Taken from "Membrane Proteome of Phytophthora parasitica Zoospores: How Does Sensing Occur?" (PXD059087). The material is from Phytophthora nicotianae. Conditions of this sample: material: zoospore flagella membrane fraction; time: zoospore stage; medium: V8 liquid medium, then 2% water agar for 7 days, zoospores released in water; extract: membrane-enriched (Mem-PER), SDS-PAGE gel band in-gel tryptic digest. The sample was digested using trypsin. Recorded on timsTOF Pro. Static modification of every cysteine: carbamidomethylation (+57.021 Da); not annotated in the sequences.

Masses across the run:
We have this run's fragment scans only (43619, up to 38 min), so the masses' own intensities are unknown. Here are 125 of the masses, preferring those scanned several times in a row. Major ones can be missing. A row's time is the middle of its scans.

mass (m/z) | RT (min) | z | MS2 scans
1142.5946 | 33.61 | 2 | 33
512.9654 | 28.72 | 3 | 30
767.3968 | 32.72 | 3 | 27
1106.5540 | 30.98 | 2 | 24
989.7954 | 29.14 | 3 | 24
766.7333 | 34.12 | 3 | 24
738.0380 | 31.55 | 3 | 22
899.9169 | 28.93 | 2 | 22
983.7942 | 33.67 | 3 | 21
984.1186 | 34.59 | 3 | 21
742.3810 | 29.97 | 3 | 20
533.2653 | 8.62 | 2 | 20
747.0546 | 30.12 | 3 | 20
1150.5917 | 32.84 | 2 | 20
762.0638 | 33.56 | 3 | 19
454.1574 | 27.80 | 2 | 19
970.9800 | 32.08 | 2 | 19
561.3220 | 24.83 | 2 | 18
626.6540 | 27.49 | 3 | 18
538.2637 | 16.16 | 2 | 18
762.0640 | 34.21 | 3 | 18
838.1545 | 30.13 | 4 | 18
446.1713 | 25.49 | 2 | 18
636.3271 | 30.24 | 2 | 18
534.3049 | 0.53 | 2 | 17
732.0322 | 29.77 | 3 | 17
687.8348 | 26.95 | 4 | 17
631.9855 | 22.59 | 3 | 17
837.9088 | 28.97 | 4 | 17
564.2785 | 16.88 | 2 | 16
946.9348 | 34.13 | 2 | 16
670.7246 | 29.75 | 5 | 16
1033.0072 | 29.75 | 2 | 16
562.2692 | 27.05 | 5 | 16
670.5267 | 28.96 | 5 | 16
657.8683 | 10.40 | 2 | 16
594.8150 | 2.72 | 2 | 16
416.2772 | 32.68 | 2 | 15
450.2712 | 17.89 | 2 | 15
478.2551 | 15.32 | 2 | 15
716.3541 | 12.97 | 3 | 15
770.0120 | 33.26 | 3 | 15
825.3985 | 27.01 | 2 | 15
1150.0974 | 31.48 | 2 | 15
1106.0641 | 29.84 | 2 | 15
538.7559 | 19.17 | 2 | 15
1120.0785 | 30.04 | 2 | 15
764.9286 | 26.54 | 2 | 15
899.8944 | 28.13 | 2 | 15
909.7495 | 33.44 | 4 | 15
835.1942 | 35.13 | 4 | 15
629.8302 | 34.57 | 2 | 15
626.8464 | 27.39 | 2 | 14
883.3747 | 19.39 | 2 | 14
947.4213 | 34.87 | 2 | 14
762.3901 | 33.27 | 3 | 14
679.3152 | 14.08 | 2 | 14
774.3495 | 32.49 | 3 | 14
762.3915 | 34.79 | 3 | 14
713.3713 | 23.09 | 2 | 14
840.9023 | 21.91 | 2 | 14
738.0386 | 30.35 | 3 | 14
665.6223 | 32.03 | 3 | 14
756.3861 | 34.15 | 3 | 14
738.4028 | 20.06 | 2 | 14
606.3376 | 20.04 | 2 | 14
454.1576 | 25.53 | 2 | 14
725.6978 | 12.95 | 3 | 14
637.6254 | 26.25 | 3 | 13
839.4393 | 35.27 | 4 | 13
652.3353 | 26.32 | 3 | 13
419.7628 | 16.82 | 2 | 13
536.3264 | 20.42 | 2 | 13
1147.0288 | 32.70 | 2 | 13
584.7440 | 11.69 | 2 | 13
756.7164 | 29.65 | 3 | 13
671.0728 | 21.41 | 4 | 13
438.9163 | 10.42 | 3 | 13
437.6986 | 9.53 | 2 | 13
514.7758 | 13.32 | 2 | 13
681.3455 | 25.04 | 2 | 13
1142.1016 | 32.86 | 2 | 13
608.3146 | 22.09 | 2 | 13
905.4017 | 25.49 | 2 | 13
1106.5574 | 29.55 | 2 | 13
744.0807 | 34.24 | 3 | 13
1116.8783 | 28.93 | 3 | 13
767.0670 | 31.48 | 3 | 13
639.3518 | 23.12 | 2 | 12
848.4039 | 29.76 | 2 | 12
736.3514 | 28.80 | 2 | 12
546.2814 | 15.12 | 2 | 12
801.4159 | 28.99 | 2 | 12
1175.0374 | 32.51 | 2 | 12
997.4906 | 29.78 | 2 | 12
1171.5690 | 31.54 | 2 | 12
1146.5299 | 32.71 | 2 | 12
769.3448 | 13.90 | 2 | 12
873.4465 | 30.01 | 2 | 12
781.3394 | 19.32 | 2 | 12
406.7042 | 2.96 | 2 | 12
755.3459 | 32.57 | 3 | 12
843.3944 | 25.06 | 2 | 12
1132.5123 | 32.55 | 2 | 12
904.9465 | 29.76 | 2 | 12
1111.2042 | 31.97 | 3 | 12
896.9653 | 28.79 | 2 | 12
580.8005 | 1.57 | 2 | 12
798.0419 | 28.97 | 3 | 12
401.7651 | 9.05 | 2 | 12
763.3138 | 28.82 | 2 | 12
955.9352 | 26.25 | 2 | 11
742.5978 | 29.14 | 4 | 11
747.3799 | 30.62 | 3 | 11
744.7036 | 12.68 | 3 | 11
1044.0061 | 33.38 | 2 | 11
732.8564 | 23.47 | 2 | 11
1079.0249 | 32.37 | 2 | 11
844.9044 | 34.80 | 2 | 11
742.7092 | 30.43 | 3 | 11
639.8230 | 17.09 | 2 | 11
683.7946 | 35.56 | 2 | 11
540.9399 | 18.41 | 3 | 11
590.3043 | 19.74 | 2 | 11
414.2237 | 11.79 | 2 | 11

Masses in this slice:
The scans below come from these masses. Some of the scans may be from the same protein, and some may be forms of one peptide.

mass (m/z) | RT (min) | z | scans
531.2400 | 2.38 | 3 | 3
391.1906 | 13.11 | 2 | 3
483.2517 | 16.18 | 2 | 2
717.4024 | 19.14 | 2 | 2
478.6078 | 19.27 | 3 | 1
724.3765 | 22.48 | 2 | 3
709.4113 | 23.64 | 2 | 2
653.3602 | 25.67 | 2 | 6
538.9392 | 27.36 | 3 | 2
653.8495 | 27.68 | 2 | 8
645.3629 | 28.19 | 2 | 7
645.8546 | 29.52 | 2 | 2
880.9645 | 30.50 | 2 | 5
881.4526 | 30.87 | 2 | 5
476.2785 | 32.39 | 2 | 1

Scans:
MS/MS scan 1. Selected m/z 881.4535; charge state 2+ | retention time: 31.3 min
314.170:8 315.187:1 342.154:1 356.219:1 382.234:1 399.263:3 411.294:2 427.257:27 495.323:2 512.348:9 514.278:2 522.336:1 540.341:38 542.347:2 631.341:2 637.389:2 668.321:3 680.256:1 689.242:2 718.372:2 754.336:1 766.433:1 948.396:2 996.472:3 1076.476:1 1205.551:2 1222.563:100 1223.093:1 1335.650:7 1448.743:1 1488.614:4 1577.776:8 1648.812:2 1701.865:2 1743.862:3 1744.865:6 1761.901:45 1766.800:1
Interpreted peaks: y5 = 631.341; y6 +S = 718.372; y8 +DY = 996.472; y10 +PE = 1222.563; y11 +L = 1335.650; y11²⁺ = 668.321; y12 +L = 1448.743; y13 +E = 1577.776; y14 +A = 1648.812; b3 +LAE = 314.170; b4 +L = 427.257; b5 +L = 540.341; b6 +P = 637.389; b7 +E = 766.433; y10-NH3 = 1205.551; b5-H2O = 522.336; a4 = 399.263; a5 = 512.348; precursor = 1761.901; internal ELL = 356.219
Putative peptide: LAELLPEDYSNLQQ[Deamidated]K
Conf.: 0.35
Runners-up: LAELLPEDYSNLQ[Deamidated]QK [0.30]; LAELLPEDYSN[Deamidated]LQQK [0.30]
Too few site-determining ions to place the modification firmly.
Protein: EF-hand domain-containing protein (L917_16000, W2KG82)

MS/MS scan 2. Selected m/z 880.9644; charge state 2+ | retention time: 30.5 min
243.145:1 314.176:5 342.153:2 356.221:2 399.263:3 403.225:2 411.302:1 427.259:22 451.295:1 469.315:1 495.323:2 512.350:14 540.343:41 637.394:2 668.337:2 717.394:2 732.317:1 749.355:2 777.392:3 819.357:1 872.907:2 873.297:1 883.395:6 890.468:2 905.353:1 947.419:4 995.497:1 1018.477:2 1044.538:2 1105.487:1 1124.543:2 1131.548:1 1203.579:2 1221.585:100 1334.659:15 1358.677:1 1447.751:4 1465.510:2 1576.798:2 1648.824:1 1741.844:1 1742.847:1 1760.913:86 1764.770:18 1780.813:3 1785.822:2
Interpreted peaks: y3 +QQK = 403.225; y6 +SNL = 717.394; y8 +DY = 995.497; y9 +E = 1124.543; y10 +P = 1221.585; y11 +L = 1334.659; y12 +L = 1447.751; y13 +E = 1576.798; b3 +LAE = 314.176; b4 +L = 427.259; b5 +L = 540.343; b6 +P = 637.394; b9 +EDY = 1044.538; b10 +S = 1131.548; b12 +NL = 1358.677; y10-H2O = 1203.579; a4 = 399.263; a5 = 512.350; precursor = 1760.913; internal ELL = 356.221
Putative peptide: LAELLPEDYSNLQQK
Conf.: 0.99
Protein: EF-hand domain-containing protein (L917_16000, W2KG82)

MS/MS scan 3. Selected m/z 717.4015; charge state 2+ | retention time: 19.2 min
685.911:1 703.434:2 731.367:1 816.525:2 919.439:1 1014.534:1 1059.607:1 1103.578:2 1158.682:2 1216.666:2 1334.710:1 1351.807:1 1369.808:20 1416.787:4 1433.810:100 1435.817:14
Interpreted peaks: y7 = 703.434; y8 +L = 816.525; y10 +QD = 1059.607; y11 +V = 1158.682; b6 = 731.367; b8 +ST = 919.439; b10 +IA = 1103.578; b11 +I = 1216.666; b9-H2O = 1014.534; precursor = 1433.810
Putative peptide: KM[Oxidation]VQDLSTIAIAK
Conf.: 0.90
Protein: EF-hand domain-containing protein (L917_16000, W2KG82)

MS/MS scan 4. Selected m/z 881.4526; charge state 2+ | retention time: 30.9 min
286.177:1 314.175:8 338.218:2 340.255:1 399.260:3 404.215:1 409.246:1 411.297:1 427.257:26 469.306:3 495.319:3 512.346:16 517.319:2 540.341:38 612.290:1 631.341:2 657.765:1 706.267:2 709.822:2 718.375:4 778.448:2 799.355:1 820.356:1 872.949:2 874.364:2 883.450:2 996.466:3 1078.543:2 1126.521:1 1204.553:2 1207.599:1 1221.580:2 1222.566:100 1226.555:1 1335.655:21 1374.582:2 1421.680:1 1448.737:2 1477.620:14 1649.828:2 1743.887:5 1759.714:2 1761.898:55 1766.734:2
Compared with scan 2, the neutral mass is about 0.98 Da heavier. The peaks in common include scan 2's b3, b4 and b5. Shifted by that mass: that scan's y6 to 718.375, y8 to 996.466, y10 to 1222.566, y11 to 1335.655, y12 to 1448.737.
Interpreted peaks: y3 +QQ[Deamidated]K = 404.215; y5 +NL = 631.341; y6 +S = 718.375; y8 +DY = 996.466; y10 +PE = 1222.566; y11 +L = 1335.655; y12 +L = 1448.737; b3 +LAE = 314.175; b4 +L = 427.257; b5 +L = 540.341; y10-H2O = 1204.553; b4-H2O = 409.246; a3 = 286.177; a4 = 399.260; a5 = 512.346; precursor-NH3²⁺ = 872.949; precursor = 1761.898; internal PEDYSN = 706.267
Putative peptide: LAELLPEDYSNLQQ[Deamidated]K
Conf.: 0.50
Runners-up: LAELLPEDYSNLQ[Deamidated]QK [0.45]
Too few site-determining ions to place the modification firmly.
Protein: EF-hand domain-containing protein (L917_16000, W2KG82)

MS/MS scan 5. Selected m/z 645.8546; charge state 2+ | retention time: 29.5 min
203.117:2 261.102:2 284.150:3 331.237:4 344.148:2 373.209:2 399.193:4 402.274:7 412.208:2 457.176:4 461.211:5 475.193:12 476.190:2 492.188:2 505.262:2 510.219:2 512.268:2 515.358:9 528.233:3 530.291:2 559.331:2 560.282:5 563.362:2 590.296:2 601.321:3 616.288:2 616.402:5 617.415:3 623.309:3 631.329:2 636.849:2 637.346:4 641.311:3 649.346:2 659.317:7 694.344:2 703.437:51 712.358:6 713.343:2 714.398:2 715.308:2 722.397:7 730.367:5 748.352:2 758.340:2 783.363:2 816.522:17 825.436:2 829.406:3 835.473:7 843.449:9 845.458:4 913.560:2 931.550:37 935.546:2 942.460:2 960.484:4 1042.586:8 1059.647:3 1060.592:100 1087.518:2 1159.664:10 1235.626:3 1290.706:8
Compared with scan 3, the neutral mass is about 143.09 Da lighter. The peaks in common include that scan's y7 and y8. Moved by the same mass: scan 3's b10 to 960.484 (b9 here).
Interpreted peaks: y3 +IAK = 331.237; y4 +A = 402.274; y5 +I = 515.358; y6 +T = 616.402; y7 +S = 703.437; y8 +L = 816.522; y9 +D = 931.550; y10 +Q[Deamidated] = 1060.592; y11 +V = 1159.664; b4 = 475.193; b9 = 960.484; y10-H2O = 1042.586; b4-H2O = 457.176; b7-H2O = 758.340; b9-H2O = 942.460; precursor-H2O²⁺ = 636.849; precursor-NH3²⁺ = 637.346; precursor = 1290.706; internal VQ[Deamidated]D = 344.148; internal STIA = 373.209
Putative peptide: MVQ[Deamidated]DLSTIAIAK
Conf.: 0.99
Protein: EF-hand domain-containing protein (L917_16000, W2KG82)

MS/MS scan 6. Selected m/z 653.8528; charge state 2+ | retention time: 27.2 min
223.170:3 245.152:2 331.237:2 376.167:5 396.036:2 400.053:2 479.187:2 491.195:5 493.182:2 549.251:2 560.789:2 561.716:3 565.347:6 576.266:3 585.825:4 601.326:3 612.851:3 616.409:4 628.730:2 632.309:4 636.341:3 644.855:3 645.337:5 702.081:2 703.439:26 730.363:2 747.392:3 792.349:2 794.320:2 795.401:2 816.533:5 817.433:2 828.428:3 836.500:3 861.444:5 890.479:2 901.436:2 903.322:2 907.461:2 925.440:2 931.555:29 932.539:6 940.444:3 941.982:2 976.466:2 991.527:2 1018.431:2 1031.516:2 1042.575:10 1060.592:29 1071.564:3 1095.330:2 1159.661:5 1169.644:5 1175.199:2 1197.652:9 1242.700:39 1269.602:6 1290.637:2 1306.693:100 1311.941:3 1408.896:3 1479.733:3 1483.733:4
Against scan 5, this peptide measures about 16.00 Da heavier. Shared peaks include scan 5's y3, y6, y7, y8, y9, y10 and y11. Shifted by that mass: scan 5's b9 to 976.466.
Interpreted peaks: y3 +IAK = 331.237; y6 +TIA = 616.409; y7 +S = 703.439; y8 +L = 816.533; y9 +D = 931.555; y10 +Q[Deamidated] = 1060.592; y11 +V = 1159.661; b7 = 792.349; b9 +IA = 976.466; y10-H2O = 1042.575; b10-H2O = 1071.564; precursor-H2O²⁺ = 644.855; precursor-NH3²⁺ = 645.337; precursor = 1306.693
Putative peptide: M[Oxidation]VQ[Deamidated]DLSTIAIAK
Conf.: 0.99
Protein: EF-hand domain-containing protein (L917_16000, W2KG82)

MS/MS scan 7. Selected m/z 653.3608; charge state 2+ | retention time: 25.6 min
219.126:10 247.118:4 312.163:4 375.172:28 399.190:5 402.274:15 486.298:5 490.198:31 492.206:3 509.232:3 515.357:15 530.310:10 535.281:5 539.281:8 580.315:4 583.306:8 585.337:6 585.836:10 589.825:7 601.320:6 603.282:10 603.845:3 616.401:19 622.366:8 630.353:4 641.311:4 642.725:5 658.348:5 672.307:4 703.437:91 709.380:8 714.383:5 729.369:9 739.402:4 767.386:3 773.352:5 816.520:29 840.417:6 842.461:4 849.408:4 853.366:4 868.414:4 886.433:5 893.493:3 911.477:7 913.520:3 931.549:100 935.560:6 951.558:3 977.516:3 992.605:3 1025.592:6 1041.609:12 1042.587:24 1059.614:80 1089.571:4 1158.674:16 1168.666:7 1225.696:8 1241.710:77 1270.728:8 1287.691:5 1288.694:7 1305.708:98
Compared with scan 6, the neutral mass is about 0.98 Da lighter. The peaks in common include that scan's y6, y7, y8 and y9. Shifted by that mass: that scan's y10 to 1059.614, y11 to 1158.674.
Interpreted peaks: y4 = 402.274; y5 +I = 515.357; y6 +T = 616.401; y7 +S = 703.437; y8 +L = 816.520; y9 +D = 931.549; y10 +Q = 1059.614; y10²⁺ = 530.310; y11 +V = 1158.674; b3 +M[Oxidation]VQ = 375.172; b4 +D = 490.198; b5 +L = 603.282; y10-H2O = 1041.609; y10-NH3 = 1042.587; b5-CH4SO = 539.281; b6-H2O = 672.307; b7-H2O = 773.352; b8-H2O = 886.433; precursor = 1305.708
Putative peptide: M[Oxidation]VQDLSTIAIAK
Conf.: 0.99
Protein: EF-hand domain-containing protein (L917_16000, W2KG82)

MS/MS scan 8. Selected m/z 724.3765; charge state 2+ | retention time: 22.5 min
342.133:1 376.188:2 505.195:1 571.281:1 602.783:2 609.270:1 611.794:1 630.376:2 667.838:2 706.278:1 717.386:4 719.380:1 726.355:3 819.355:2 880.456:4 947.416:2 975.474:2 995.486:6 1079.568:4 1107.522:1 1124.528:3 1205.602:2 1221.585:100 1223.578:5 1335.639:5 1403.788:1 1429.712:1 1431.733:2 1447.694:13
Compared with scan 2, this peptide measures about 313.18 Da lighter. The peaks in common include scan 2's y6, y8, y9 and y10.
Interpreted peaks: y6 = 717.386; y7 +Y = 880.456; y8 +D = 995.486; y9 +E = 1124.528; y10 +P = 1221.585; y11²⁺ +L = 667.838; y10-NH3²⁺ = 602.783; internal PED = 342.133; internal PEDY = 505.195
Putative peptide: LLPEDYSNLQQK
Conf.: 0.99
Protein: EF-hand domain-containing protein (L917_16000, W2KG82)

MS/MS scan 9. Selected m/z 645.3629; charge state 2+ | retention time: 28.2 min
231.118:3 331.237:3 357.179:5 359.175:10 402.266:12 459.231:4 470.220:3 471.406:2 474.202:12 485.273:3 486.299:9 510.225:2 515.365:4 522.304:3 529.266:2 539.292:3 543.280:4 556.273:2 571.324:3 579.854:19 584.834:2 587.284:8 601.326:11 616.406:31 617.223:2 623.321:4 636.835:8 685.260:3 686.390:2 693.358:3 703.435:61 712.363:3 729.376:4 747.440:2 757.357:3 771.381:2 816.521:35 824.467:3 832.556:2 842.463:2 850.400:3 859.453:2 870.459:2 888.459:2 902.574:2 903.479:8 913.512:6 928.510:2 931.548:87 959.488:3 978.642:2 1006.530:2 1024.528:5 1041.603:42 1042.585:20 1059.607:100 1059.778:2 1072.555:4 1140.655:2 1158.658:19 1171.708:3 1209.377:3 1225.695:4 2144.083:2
Compared with scan 5, this peptide measures about 0.98 Da lighter. Shared peaks include scan 5's y3, y4, y5, y6, y7, y8 and y9. Shifted by that mass: scan 5's b4 to 474.202, b9 to 959.488, y10 to 1059.607, y11 to 1158.658.
Interpreted peaks: y3 +IAK = 331.237; y4 +A = 402.266; y5 +I = 515.365; y6 +T = 616.406; y7 +S = 703.435; y8 +L = 816.521; y9 +D = 931.548; y10 +Q = 1059.607; y11 +V = 1158.658; b2 +MV = 231.118; b3 +Q = 359.175; b4 +D = 474.202; b5 +L = 587.284; b8 +STI = 888.459; b9 +A = 959.488; b10 +I = 1072.555; y10-H2O = 1041.603; y10-NH3 = 1042.585; y11-H2O = 1140.655; y11-NH3²⁺ = 571.324; b7-H2O = 757.357; precursor-NH3²⁺ = 636.835; internal QDL = 357.179
Putative peptide: MVQDLSTIAIAK
Conf.: 0.99
Protein: EF-hand domain-containing protein (L917_16000, W2KG82)

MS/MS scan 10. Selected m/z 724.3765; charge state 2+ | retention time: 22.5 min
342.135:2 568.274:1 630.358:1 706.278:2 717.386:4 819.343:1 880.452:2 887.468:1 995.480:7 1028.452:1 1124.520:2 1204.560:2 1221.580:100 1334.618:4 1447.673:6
Same precursor as scan 8 and at about the same time. Recurring here: that scan's y6, y7, y8, y9 and y10.
Interpreted peaks: y5 = 630.358; y6 +S = 717.386; y7 +Y = 880.452; y8 +D = 995.480; y9 +E = 1124.520; y10 +P = 1221.580; y10-NH3 = 1204.560
Putative peptide: LLPEDYSNLQQK
Conf.: 0.99
Protein: EF-hand domain-containing protein (L917_16000, W2KG82)

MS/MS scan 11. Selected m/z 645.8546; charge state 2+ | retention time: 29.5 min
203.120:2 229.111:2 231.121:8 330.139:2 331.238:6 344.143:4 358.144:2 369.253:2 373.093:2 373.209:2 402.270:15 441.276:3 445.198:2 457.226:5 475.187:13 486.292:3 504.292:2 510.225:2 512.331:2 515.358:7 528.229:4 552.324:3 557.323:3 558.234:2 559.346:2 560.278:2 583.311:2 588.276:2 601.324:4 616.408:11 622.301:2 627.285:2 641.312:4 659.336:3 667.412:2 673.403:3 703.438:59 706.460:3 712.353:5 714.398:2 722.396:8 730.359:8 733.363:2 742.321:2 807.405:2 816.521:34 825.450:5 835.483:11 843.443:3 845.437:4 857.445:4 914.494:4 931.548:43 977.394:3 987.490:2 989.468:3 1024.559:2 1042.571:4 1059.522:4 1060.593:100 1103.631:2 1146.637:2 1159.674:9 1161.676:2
The same precursor as scan 5 and at about the same time. The peaks in common include that scan's y4, y5, y6, y7, y8, y9, y10 and y11.
Interpreted peaks: y3 +IAK = 331.238; y4 +A = 402.270; y5 +I = 515.358; y6 +T = 616.408; y7 +S = 703.438; y8 +L = 816.521; y9 +D = 931.548; y10 +Q[Deamidated] = 1060.593; y11 +V = 1159.674; b4 = 475.187; b5 +L = 588.276; y10-H2O = 1042.571; a2 = 203.120; a5 = 560.278; internal IAIA = 369.253; internal STIA = 373.209; internal Q[Deamidated]DLS = 445.198
Putative peptide: MVQ[Deamidated]DLSTIAIAK
Conf.: 0.99
Protein: EF-hand domain-containing protein (L917_16000, W2KG82)

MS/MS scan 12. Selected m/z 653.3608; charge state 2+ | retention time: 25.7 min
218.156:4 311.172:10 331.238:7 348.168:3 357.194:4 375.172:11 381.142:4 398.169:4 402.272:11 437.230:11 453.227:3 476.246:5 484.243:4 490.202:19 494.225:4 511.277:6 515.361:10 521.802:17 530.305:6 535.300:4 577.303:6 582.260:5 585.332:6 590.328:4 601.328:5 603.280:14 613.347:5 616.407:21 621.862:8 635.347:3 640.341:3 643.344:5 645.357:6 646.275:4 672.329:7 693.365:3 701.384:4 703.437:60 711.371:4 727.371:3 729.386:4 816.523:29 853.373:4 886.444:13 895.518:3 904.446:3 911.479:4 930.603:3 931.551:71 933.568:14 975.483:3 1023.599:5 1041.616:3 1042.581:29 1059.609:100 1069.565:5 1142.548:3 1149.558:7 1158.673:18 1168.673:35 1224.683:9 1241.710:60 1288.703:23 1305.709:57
Same precursor as scan 7 and at about the same time. Shared peaks include that scan's y5, y6, y7, y8, y9, y10, y10²⁺ and y11.
Interpreted peaks: y3 +IAK = 331.238; y4 +A = 402.272; y5 +I = 515.361; y6 +T = 616.407; y7 +S = 703.437; y8 +L = 816.523; y9 +D = 931.551; y10 +Q = 1059.609; y10²⁺ = 530.305; y11 +V = 1158.673; b3 +M[Oxidation]VQ = 375.172; b4 +D = 490.202; b5 +L = 603.280; b8 +STI = 904.446; b9 +A = 975.483; y10-NH3 = 1042.581; y10-NH3²⁺ = 521.802; b3-CH4SO = 311.172; b8-H2O = 886.444; precursor = 1305.709
Putative peptide: M[Oxidation]VQDLSTIAIAK
Conf.: 0.99
Protein: EF-hand domain-containing protein (L917_16000, W2KG82)

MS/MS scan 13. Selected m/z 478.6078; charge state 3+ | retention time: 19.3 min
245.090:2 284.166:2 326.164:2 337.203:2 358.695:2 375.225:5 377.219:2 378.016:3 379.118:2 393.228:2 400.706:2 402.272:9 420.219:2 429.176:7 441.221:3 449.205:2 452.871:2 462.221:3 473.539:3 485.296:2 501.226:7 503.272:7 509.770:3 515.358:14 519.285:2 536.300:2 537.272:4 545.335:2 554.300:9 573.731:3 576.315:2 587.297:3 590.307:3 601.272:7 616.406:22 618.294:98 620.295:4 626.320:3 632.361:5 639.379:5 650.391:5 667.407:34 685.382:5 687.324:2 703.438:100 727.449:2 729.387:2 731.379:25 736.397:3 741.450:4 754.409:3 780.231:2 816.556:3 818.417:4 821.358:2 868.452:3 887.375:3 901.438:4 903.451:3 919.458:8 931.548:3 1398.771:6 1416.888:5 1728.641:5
The same neutral mass as scan 3, at another charge and at about the same time. Recurring here: that scan's b6, b8 and y7.
Interpreted peaks: y4 = 402.272; y5 +I = 515.358; y6 +T = 616.406; y7 +S = 703.438; y9 +DL = 931.548; b4 = 503.272; b5 +D = 618.294; b6 +L = 731.379; b7 +S = 818.417; b8 +T = 919.458; b5-CH4SO = 554.300; b5-NH3 = 601.272; b7-CH4SO = 754.409; b7-H2O²⁺ = 400.706
Putative peptide: KM[Oxidation]VQDLSTIAIAK
Conf.: 0.99
Protein: EF-hand domain-containing protein (L917_16000, W2KG82)

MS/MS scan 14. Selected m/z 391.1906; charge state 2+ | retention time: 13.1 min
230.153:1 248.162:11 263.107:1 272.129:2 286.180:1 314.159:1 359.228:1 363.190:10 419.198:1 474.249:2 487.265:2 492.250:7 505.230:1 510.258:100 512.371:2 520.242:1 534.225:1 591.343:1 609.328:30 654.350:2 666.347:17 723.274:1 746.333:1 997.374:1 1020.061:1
Interpreted peaks: y2 +TK = 248.162; y3 +D = 363.190; y4 +F = 510.258; y5 +V = 609.328; y6 +G = 666.347; b3 +DGV = 272.129; b4 +F = 419.198; b5 +D = 534.225; y2-H2O = 230.153; y4-H2O = 492.250
Putative peptide: DGVFDTK
Conf.: 0.99
Protein: EF-hand domain-containing protein (L917_16000, W2KG82)

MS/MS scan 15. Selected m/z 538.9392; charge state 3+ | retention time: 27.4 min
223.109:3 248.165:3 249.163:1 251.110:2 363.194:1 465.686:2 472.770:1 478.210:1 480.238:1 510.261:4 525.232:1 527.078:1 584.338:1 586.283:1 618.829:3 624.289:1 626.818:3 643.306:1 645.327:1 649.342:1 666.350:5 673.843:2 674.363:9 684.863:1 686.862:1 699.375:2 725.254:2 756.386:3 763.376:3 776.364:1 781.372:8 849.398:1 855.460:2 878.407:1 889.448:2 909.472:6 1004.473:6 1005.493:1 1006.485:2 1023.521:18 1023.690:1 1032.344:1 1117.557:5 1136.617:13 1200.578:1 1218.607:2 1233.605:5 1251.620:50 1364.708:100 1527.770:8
Relative to scan 14, this peptide measures about 833.43 Da heavier. The peaks in common include that scan's y2, y3, y4 and y6.
Interpreted peaks: y2 +TK = 248.165; y3 +D = 363.194; y4 +F = 510.261; y6 +GV = 666.350; y7 +D = 781.372; y8 +K = 909.472; y9 +N = 1023.521; y10 +I = 1136.617; y11 +D = 1251.620; y12 +L = 1364.708; y13 +Y = 1527.770; b9 = 1006.485; b11²⁺ +VF = 626.818; y7-H2O = 763.376; y9-H2O = 1005.493; y11-H2O = 1233.605; y12-H2O²⁺ = 673.843; a2 = 223.109
Putative peptide: SYLDINKDGVFDTK
Conf.: 0.99
Protein: EF-hand domain-containing protein (L917_16000, W2KG82)

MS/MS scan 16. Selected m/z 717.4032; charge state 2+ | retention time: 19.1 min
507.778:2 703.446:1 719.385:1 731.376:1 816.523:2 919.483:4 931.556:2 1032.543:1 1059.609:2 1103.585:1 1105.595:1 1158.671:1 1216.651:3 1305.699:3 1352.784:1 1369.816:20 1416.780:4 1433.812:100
Same precursor as scan 3 and at about the same time. Shared peaks include scan 3's b6, b10, b11, y7, y8, y10 and y11.
Interpreted peaks: y7 = 703.446; y8 +L = 816.523; y9 +D = 931.556; y10 +Q = 1059.609; y11 +V = 1158.671; y12 +M[Oxidation] = 1305.699; b6 = 731.376; b9 +STI = 1032.543; b10 +A = 1103.585; b11 +I = 1216.651; b9-H2O²⁺ = 507.778; precursor = 1433.812
Putative peptide: KM[Oxidation]VQDLSTIAIAK
Conf.: 0.90
Protein: EF-hand domain-containing protein (L917_16000, W2KG82)

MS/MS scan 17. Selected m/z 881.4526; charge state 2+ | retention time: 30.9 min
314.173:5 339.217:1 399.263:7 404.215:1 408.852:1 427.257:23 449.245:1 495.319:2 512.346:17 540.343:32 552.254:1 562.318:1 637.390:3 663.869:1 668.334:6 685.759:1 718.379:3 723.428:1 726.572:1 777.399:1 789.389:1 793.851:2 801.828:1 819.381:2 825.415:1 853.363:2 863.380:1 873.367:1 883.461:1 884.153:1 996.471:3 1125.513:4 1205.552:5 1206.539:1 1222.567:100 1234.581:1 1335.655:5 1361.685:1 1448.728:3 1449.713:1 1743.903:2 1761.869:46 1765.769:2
Interpreted peaks: y3 +QQ[Deamidated]K = 404.215; y6 +SNL = 718.379; y8 +DY = 996.471; y9 +E = 1125.513; y10 +P = 1222.567; y11 +L = 1335.655; y11²⁺ = 668.334; y12 +L = 1448.728; y13²⁺ +E = 789.389; b3 +LAE = 314.173; b4 +L = 427.257; b5 +L = 540.343; b6 +P = 637.390; y10-NH3 = 1205.552; a4 = 399.263; a5 = 512.346
Putative peptide: LAELLPEDYSNLQQ[Deamidated]K
Conf.: 0.50
Runners-up: LAELLPEDYSNLQ[Deamidated]QK [0.45]
Too few site-determining ions to place the modification firmly.
Protein: EF-hand domain-containing protein (L917_16000, W2KG82)

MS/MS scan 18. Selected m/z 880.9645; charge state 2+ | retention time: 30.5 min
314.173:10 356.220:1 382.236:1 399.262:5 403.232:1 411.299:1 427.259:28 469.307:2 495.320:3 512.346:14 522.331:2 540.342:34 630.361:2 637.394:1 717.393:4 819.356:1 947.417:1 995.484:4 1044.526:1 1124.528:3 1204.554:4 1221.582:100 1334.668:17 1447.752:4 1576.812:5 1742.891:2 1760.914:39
The same precursor as scan 2 and at about the same time. The peaks in common include scan 2's b9, y3, y6, y8, y9, y10, y11 and y12.
Interpreted peaks: y3 +QQK = 403.232; y5 +NL = 630.361; y6 +S = 717.393; y8 +DY = 995.484; y9 +E = 1124.528; y10 +P = 1221.582; y11 +L = 1334.668; y12 +L = 1447.752; b3 +LAE = 314.173; b4 +L = 427.259; b5 +L = 540.342; b6 +P = 637.394; b9 +EDY = 1044.526; y10-NH3 = 1204.554; b5-H2O = 522.331; a4 = 399.262; a5 = 512.346; precursor = 1760.914; internal ELL = 356.220
Putative peptide: LAELLPEDYSNLQQK
Conf.: 0.99
Protein: EF-hand domain-containing protein (L917_16000, W2KG82)

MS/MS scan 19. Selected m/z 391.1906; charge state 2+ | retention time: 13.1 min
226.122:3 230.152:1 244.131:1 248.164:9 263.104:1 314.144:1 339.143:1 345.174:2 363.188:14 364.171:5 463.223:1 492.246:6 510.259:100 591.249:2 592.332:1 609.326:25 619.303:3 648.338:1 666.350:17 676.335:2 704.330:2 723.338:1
Same precursor as scan 14 and at about the same time. The peaks in common include scan 14's y2, y3, y4, y5 and y6.
Interpreted peaks: y2 +TK = 248.164; y3 +D = 363.188; y4 +F = 510.259; y5 +V = 609.326; y6 +G = 666.350; y2-H2O = 230.152; y3-H2O = 345.174; y4-H2O = 492.246; y6-H2O = 648.338; a3 = 244.131; internal FD = 263.104; internal VFDT = 463.223
Putative peptide: DGVFDTK
Conf.: 0.99
Protein: EF-hand domain-containing protein (L917_16000, W2KG82)

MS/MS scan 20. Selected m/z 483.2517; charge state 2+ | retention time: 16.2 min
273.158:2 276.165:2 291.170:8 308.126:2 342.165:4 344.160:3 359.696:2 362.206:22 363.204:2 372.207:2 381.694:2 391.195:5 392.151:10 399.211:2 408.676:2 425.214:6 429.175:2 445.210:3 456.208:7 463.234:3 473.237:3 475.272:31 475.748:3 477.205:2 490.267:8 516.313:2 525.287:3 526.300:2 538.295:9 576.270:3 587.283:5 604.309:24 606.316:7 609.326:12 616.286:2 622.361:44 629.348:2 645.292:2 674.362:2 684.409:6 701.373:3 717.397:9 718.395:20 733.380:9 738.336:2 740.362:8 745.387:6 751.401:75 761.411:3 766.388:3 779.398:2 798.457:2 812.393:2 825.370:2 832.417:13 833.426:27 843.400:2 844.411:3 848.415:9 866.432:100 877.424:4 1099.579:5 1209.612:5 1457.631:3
Interpreted peaks: y3 +SGK = 291.170; y4 +A = 362.206; y6 +FL = 622.361; y7 +E = 751.401; y8 +D = 866.432; b5 = 604.309; y3-H2O = 273.158; y8-H2O = 848.415; y8-NH3²⁺ = 425.214; internal DEF = 392.151
Putative peptide: VDEFLASGK
Conf.: 0.99
Protein: EF-hand domain-containing protein (L917_16000, W2KG82)

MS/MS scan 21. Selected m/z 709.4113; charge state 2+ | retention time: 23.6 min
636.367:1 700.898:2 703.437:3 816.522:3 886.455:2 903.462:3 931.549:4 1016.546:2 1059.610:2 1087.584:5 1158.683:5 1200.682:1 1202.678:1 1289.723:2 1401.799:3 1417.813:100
Relative to scan 3, this peptide measures about 15.98 Da lighter. Shared peaks include that scan's y7, y8, y10 and y11. Moved by the same mass: that scan's b8 to 903.462, b10 to 1087.584, b11 to 1200.682.
Interpreted peaks: y7 = 703.437; y8 +L = 816.522; y9 +D = 931.549; y10 +Q = 1059.610; y11 +V = 1158.683; y12 +M = 1289.723; b8 = 903.462; b9 +I = 1016.546; b10 +A = 1087.584; b11 +I = 1200.682; precursor-NH3²⁺ = 700.898; precursor = 1417.813
Putative peptide: KMVQDLSTIAIAK
Conf.: 0.99
Protein: EF-hand domain-containing protein (L917_16000, W2KG82)

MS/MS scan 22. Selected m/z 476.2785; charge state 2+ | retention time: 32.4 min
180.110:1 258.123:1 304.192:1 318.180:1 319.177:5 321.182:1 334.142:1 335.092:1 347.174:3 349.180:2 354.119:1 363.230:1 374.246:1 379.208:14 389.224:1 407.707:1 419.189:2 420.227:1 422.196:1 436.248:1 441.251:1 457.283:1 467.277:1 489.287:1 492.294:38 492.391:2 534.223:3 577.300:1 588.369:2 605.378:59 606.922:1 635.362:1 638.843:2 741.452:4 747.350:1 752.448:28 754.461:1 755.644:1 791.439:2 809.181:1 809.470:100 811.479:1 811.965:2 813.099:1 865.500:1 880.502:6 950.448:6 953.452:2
Interpreted peaks: y3 +GFR = 379.208; y4 +L = 492.294; y5 +I = 605.378; y6 +F = 752.448; y7 +G = 809.470; y8 +A = 880.502; b4 = 347.174; a4 = 319.177; internal GFI = 318.180; internal FIL = 374.246
Putative peptide: AAGFILGFR
Conf.: 0.99
Protein: EF-hand domain-containing protein (L917_16000, W2KG82)

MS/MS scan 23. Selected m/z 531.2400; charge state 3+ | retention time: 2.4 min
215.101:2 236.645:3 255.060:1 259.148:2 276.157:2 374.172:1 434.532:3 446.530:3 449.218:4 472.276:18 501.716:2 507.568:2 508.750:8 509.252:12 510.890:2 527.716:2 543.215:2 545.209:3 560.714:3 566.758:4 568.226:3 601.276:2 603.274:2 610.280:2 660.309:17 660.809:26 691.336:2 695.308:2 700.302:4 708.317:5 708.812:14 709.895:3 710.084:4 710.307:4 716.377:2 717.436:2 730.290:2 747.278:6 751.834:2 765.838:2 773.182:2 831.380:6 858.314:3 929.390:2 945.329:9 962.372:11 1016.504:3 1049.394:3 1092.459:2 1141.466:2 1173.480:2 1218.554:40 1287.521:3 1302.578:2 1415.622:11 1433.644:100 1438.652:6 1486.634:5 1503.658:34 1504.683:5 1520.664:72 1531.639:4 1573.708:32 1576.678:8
Interpreted peaks: y2 +EK = 276.157; y4 +PV = 472.276; y4²⁺ = 236.645; y7 +DED = 831.380; y9 +GK = 1016.504; y9²⁺ = 508.750; y11 +SD = 1218.554; y12²⁺ +T = 660.309; y13 +N = 1433.644; y14 +S = 1520.664; y14³⁺ = 507.568; b4 = 374.172; b11²⁺ = 560.714; y11-NH3²⁺ = 601.276; y12-NH3 = 1302.578; y13-H2O = 1415.622; y13-H2O²⁺ = 708.317; y13-NH3²⁺ = 708.812; y14-NH3 = 1503.658; y14-H2O²⁺ = 751.834; y12²⁺ 13C = 660.809
Putative peptide: ASNTSDGKDEDPVEK
Conf.: 0.99
Protein: EF-hand domain-containing protein (L917_16000, W2KG82)

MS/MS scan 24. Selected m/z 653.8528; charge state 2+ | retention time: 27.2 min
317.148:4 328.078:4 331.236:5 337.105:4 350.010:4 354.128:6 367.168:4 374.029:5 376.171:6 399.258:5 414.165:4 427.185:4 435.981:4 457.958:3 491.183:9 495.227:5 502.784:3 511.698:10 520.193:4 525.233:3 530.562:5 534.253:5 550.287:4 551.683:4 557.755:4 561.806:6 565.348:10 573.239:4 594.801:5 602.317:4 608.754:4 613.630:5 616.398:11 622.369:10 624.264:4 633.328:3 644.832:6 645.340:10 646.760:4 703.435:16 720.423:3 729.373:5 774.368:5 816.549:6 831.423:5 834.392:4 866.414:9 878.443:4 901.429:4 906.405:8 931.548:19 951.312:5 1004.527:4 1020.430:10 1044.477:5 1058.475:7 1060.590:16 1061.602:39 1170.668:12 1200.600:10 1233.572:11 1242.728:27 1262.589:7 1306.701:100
The same precursor as scan 6 and at about the same time. The peaks in common include that scan's y3, y6, y7, y9 and y10.
Interpreted peaks: y3 +IAK = 331.236; y6 +TIA = 616.398; y7 +S = 703.435; y9 +DL = 931.548; y10 +Q[Deamidated] = 1060.590; b4 = 491.183; b4-CH4SO = 427.185; precursor-NH3²⁺ = 645.340; precursor = 1306.701
Putative peptide: M[Oxidation]VQ[Deamidated]DLSTIAIAK
Conf.: 0.99
Protein: EF-hand domain-containing protein (L917_16000, W2KG82)

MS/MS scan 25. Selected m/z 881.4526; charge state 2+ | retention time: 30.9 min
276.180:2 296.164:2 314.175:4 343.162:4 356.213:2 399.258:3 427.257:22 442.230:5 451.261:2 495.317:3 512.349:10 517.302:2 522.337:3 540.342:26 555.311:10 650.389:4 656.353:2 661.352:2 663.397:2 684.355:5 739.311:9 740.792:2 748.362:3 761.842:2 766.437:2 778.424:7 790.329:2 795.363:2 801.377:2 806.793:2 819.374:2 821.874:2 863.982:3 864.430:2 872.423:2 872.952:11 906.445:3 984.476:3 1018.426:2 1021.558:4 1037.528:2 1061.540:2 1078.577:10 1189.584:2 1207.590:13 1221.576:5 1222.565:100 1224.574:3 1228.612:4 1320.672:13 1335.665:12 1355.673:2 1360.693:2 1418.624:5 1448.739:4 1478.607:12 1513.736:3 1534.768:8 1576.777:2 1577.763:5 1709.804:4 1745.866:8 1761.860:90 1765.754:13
Interpreted peaks: y4 = 517.302; y10 = 1222.565; y11 +L = 1335.665; y12 +L = 1448.739; y13 +E = 1577.763; b3 +LAE = 314.175; b4 +L = 427.257; b5 +L = 540.342; b7 +PE = 766.437; b3-H2O = 296.164; b5-H2O = 522.337; a5 = 512.349; precursor-NH3²⁺ = 872.952
Putative peptide: LAELLPEDYSNLQQ[Deamidated]K
Conf.: 0.45
Runners-up: LAELLPEDYSNLQ[Deamidated]QK [0.40]
Too few site-determining ions to place the modification firmly.
Protein: EF-hand domain-containing protein (L917_16000, W2KG82)

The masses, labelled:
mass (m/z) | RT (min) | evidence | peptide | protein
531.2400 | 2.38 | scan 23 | ASNTSDGKDEDPVEK | EF-hand domain-containing protein (W2KG82)
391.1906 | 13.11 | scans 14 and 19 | DGVFDTK | EF-hand domain-containing protein (W2KG82)
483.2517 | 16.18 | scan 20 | VDEFLASGK | EF-hand domain-containing protein (W2KG82)
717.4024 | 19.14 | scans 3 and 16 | KM[Oxidation]VQDLSTIAIAK | EF-hand domain-containing protein (W2KG82)
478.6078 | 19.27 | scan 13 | KM[Oxidation]VQDLSTIAIAK | EF-hand domain-containing protein (W2KG82)
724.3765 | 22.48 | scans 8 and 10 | LLPEDYSNLQQK | EF-hand domain-containing protein (W2KG82)
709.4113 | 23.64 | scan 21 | KMVQDLSTIAIAK | EF-hand domain-containing protein (W2KG82)
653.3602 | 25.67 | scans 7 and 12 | M[Oxidation]VQDLSTIAIAK | EF-hand domain-containing protein (W2KG82)
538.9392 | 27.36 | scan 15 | SYLDINKDGVFDTK | EF-hand domain-containing protein (W2KG82)
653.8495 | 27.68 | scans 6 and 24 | M[Oxidation]VQ[Deamidated]DLSTIAIAK | EF-hand domain-containing protein (W2KG82)
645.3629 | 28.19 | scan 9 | MVQDLSTIAIAK | EF-hand domain-containing protein (W2KG82)
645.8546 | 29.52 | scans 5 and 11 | MVQ[Deamidated]DLSTIAIAK | EF-hand domain-containing protein (W2KG82)
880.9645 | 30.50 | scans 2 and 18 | LAELLPEDYSNLQQK | EF-hand domain-containing protein (W2KG82)
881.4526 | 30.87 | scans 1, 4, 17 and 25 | LAELLPEDYSNLQQ[Deamidated]K (site uncertain) | EF-hand domain-containing protein (W2KG82)
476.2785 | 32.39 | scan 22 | AAGFILGFR | EF-hand domain-containing protein (W2KG82)

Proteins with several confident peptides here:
- Scans 1, 2, 3, 4, 5, 6, 7, 8, 9, 10, 11, 12, 13, 14, 15, 16, 17, 18, 19, 20, 21, 22, 23, 24 and 25: 9 peptides of EF-hand domain-containing protein (L917_16000, W2KG82). These scans cover residues 95-109, 112-148, 206-219 and 243-251 of its 253 residues.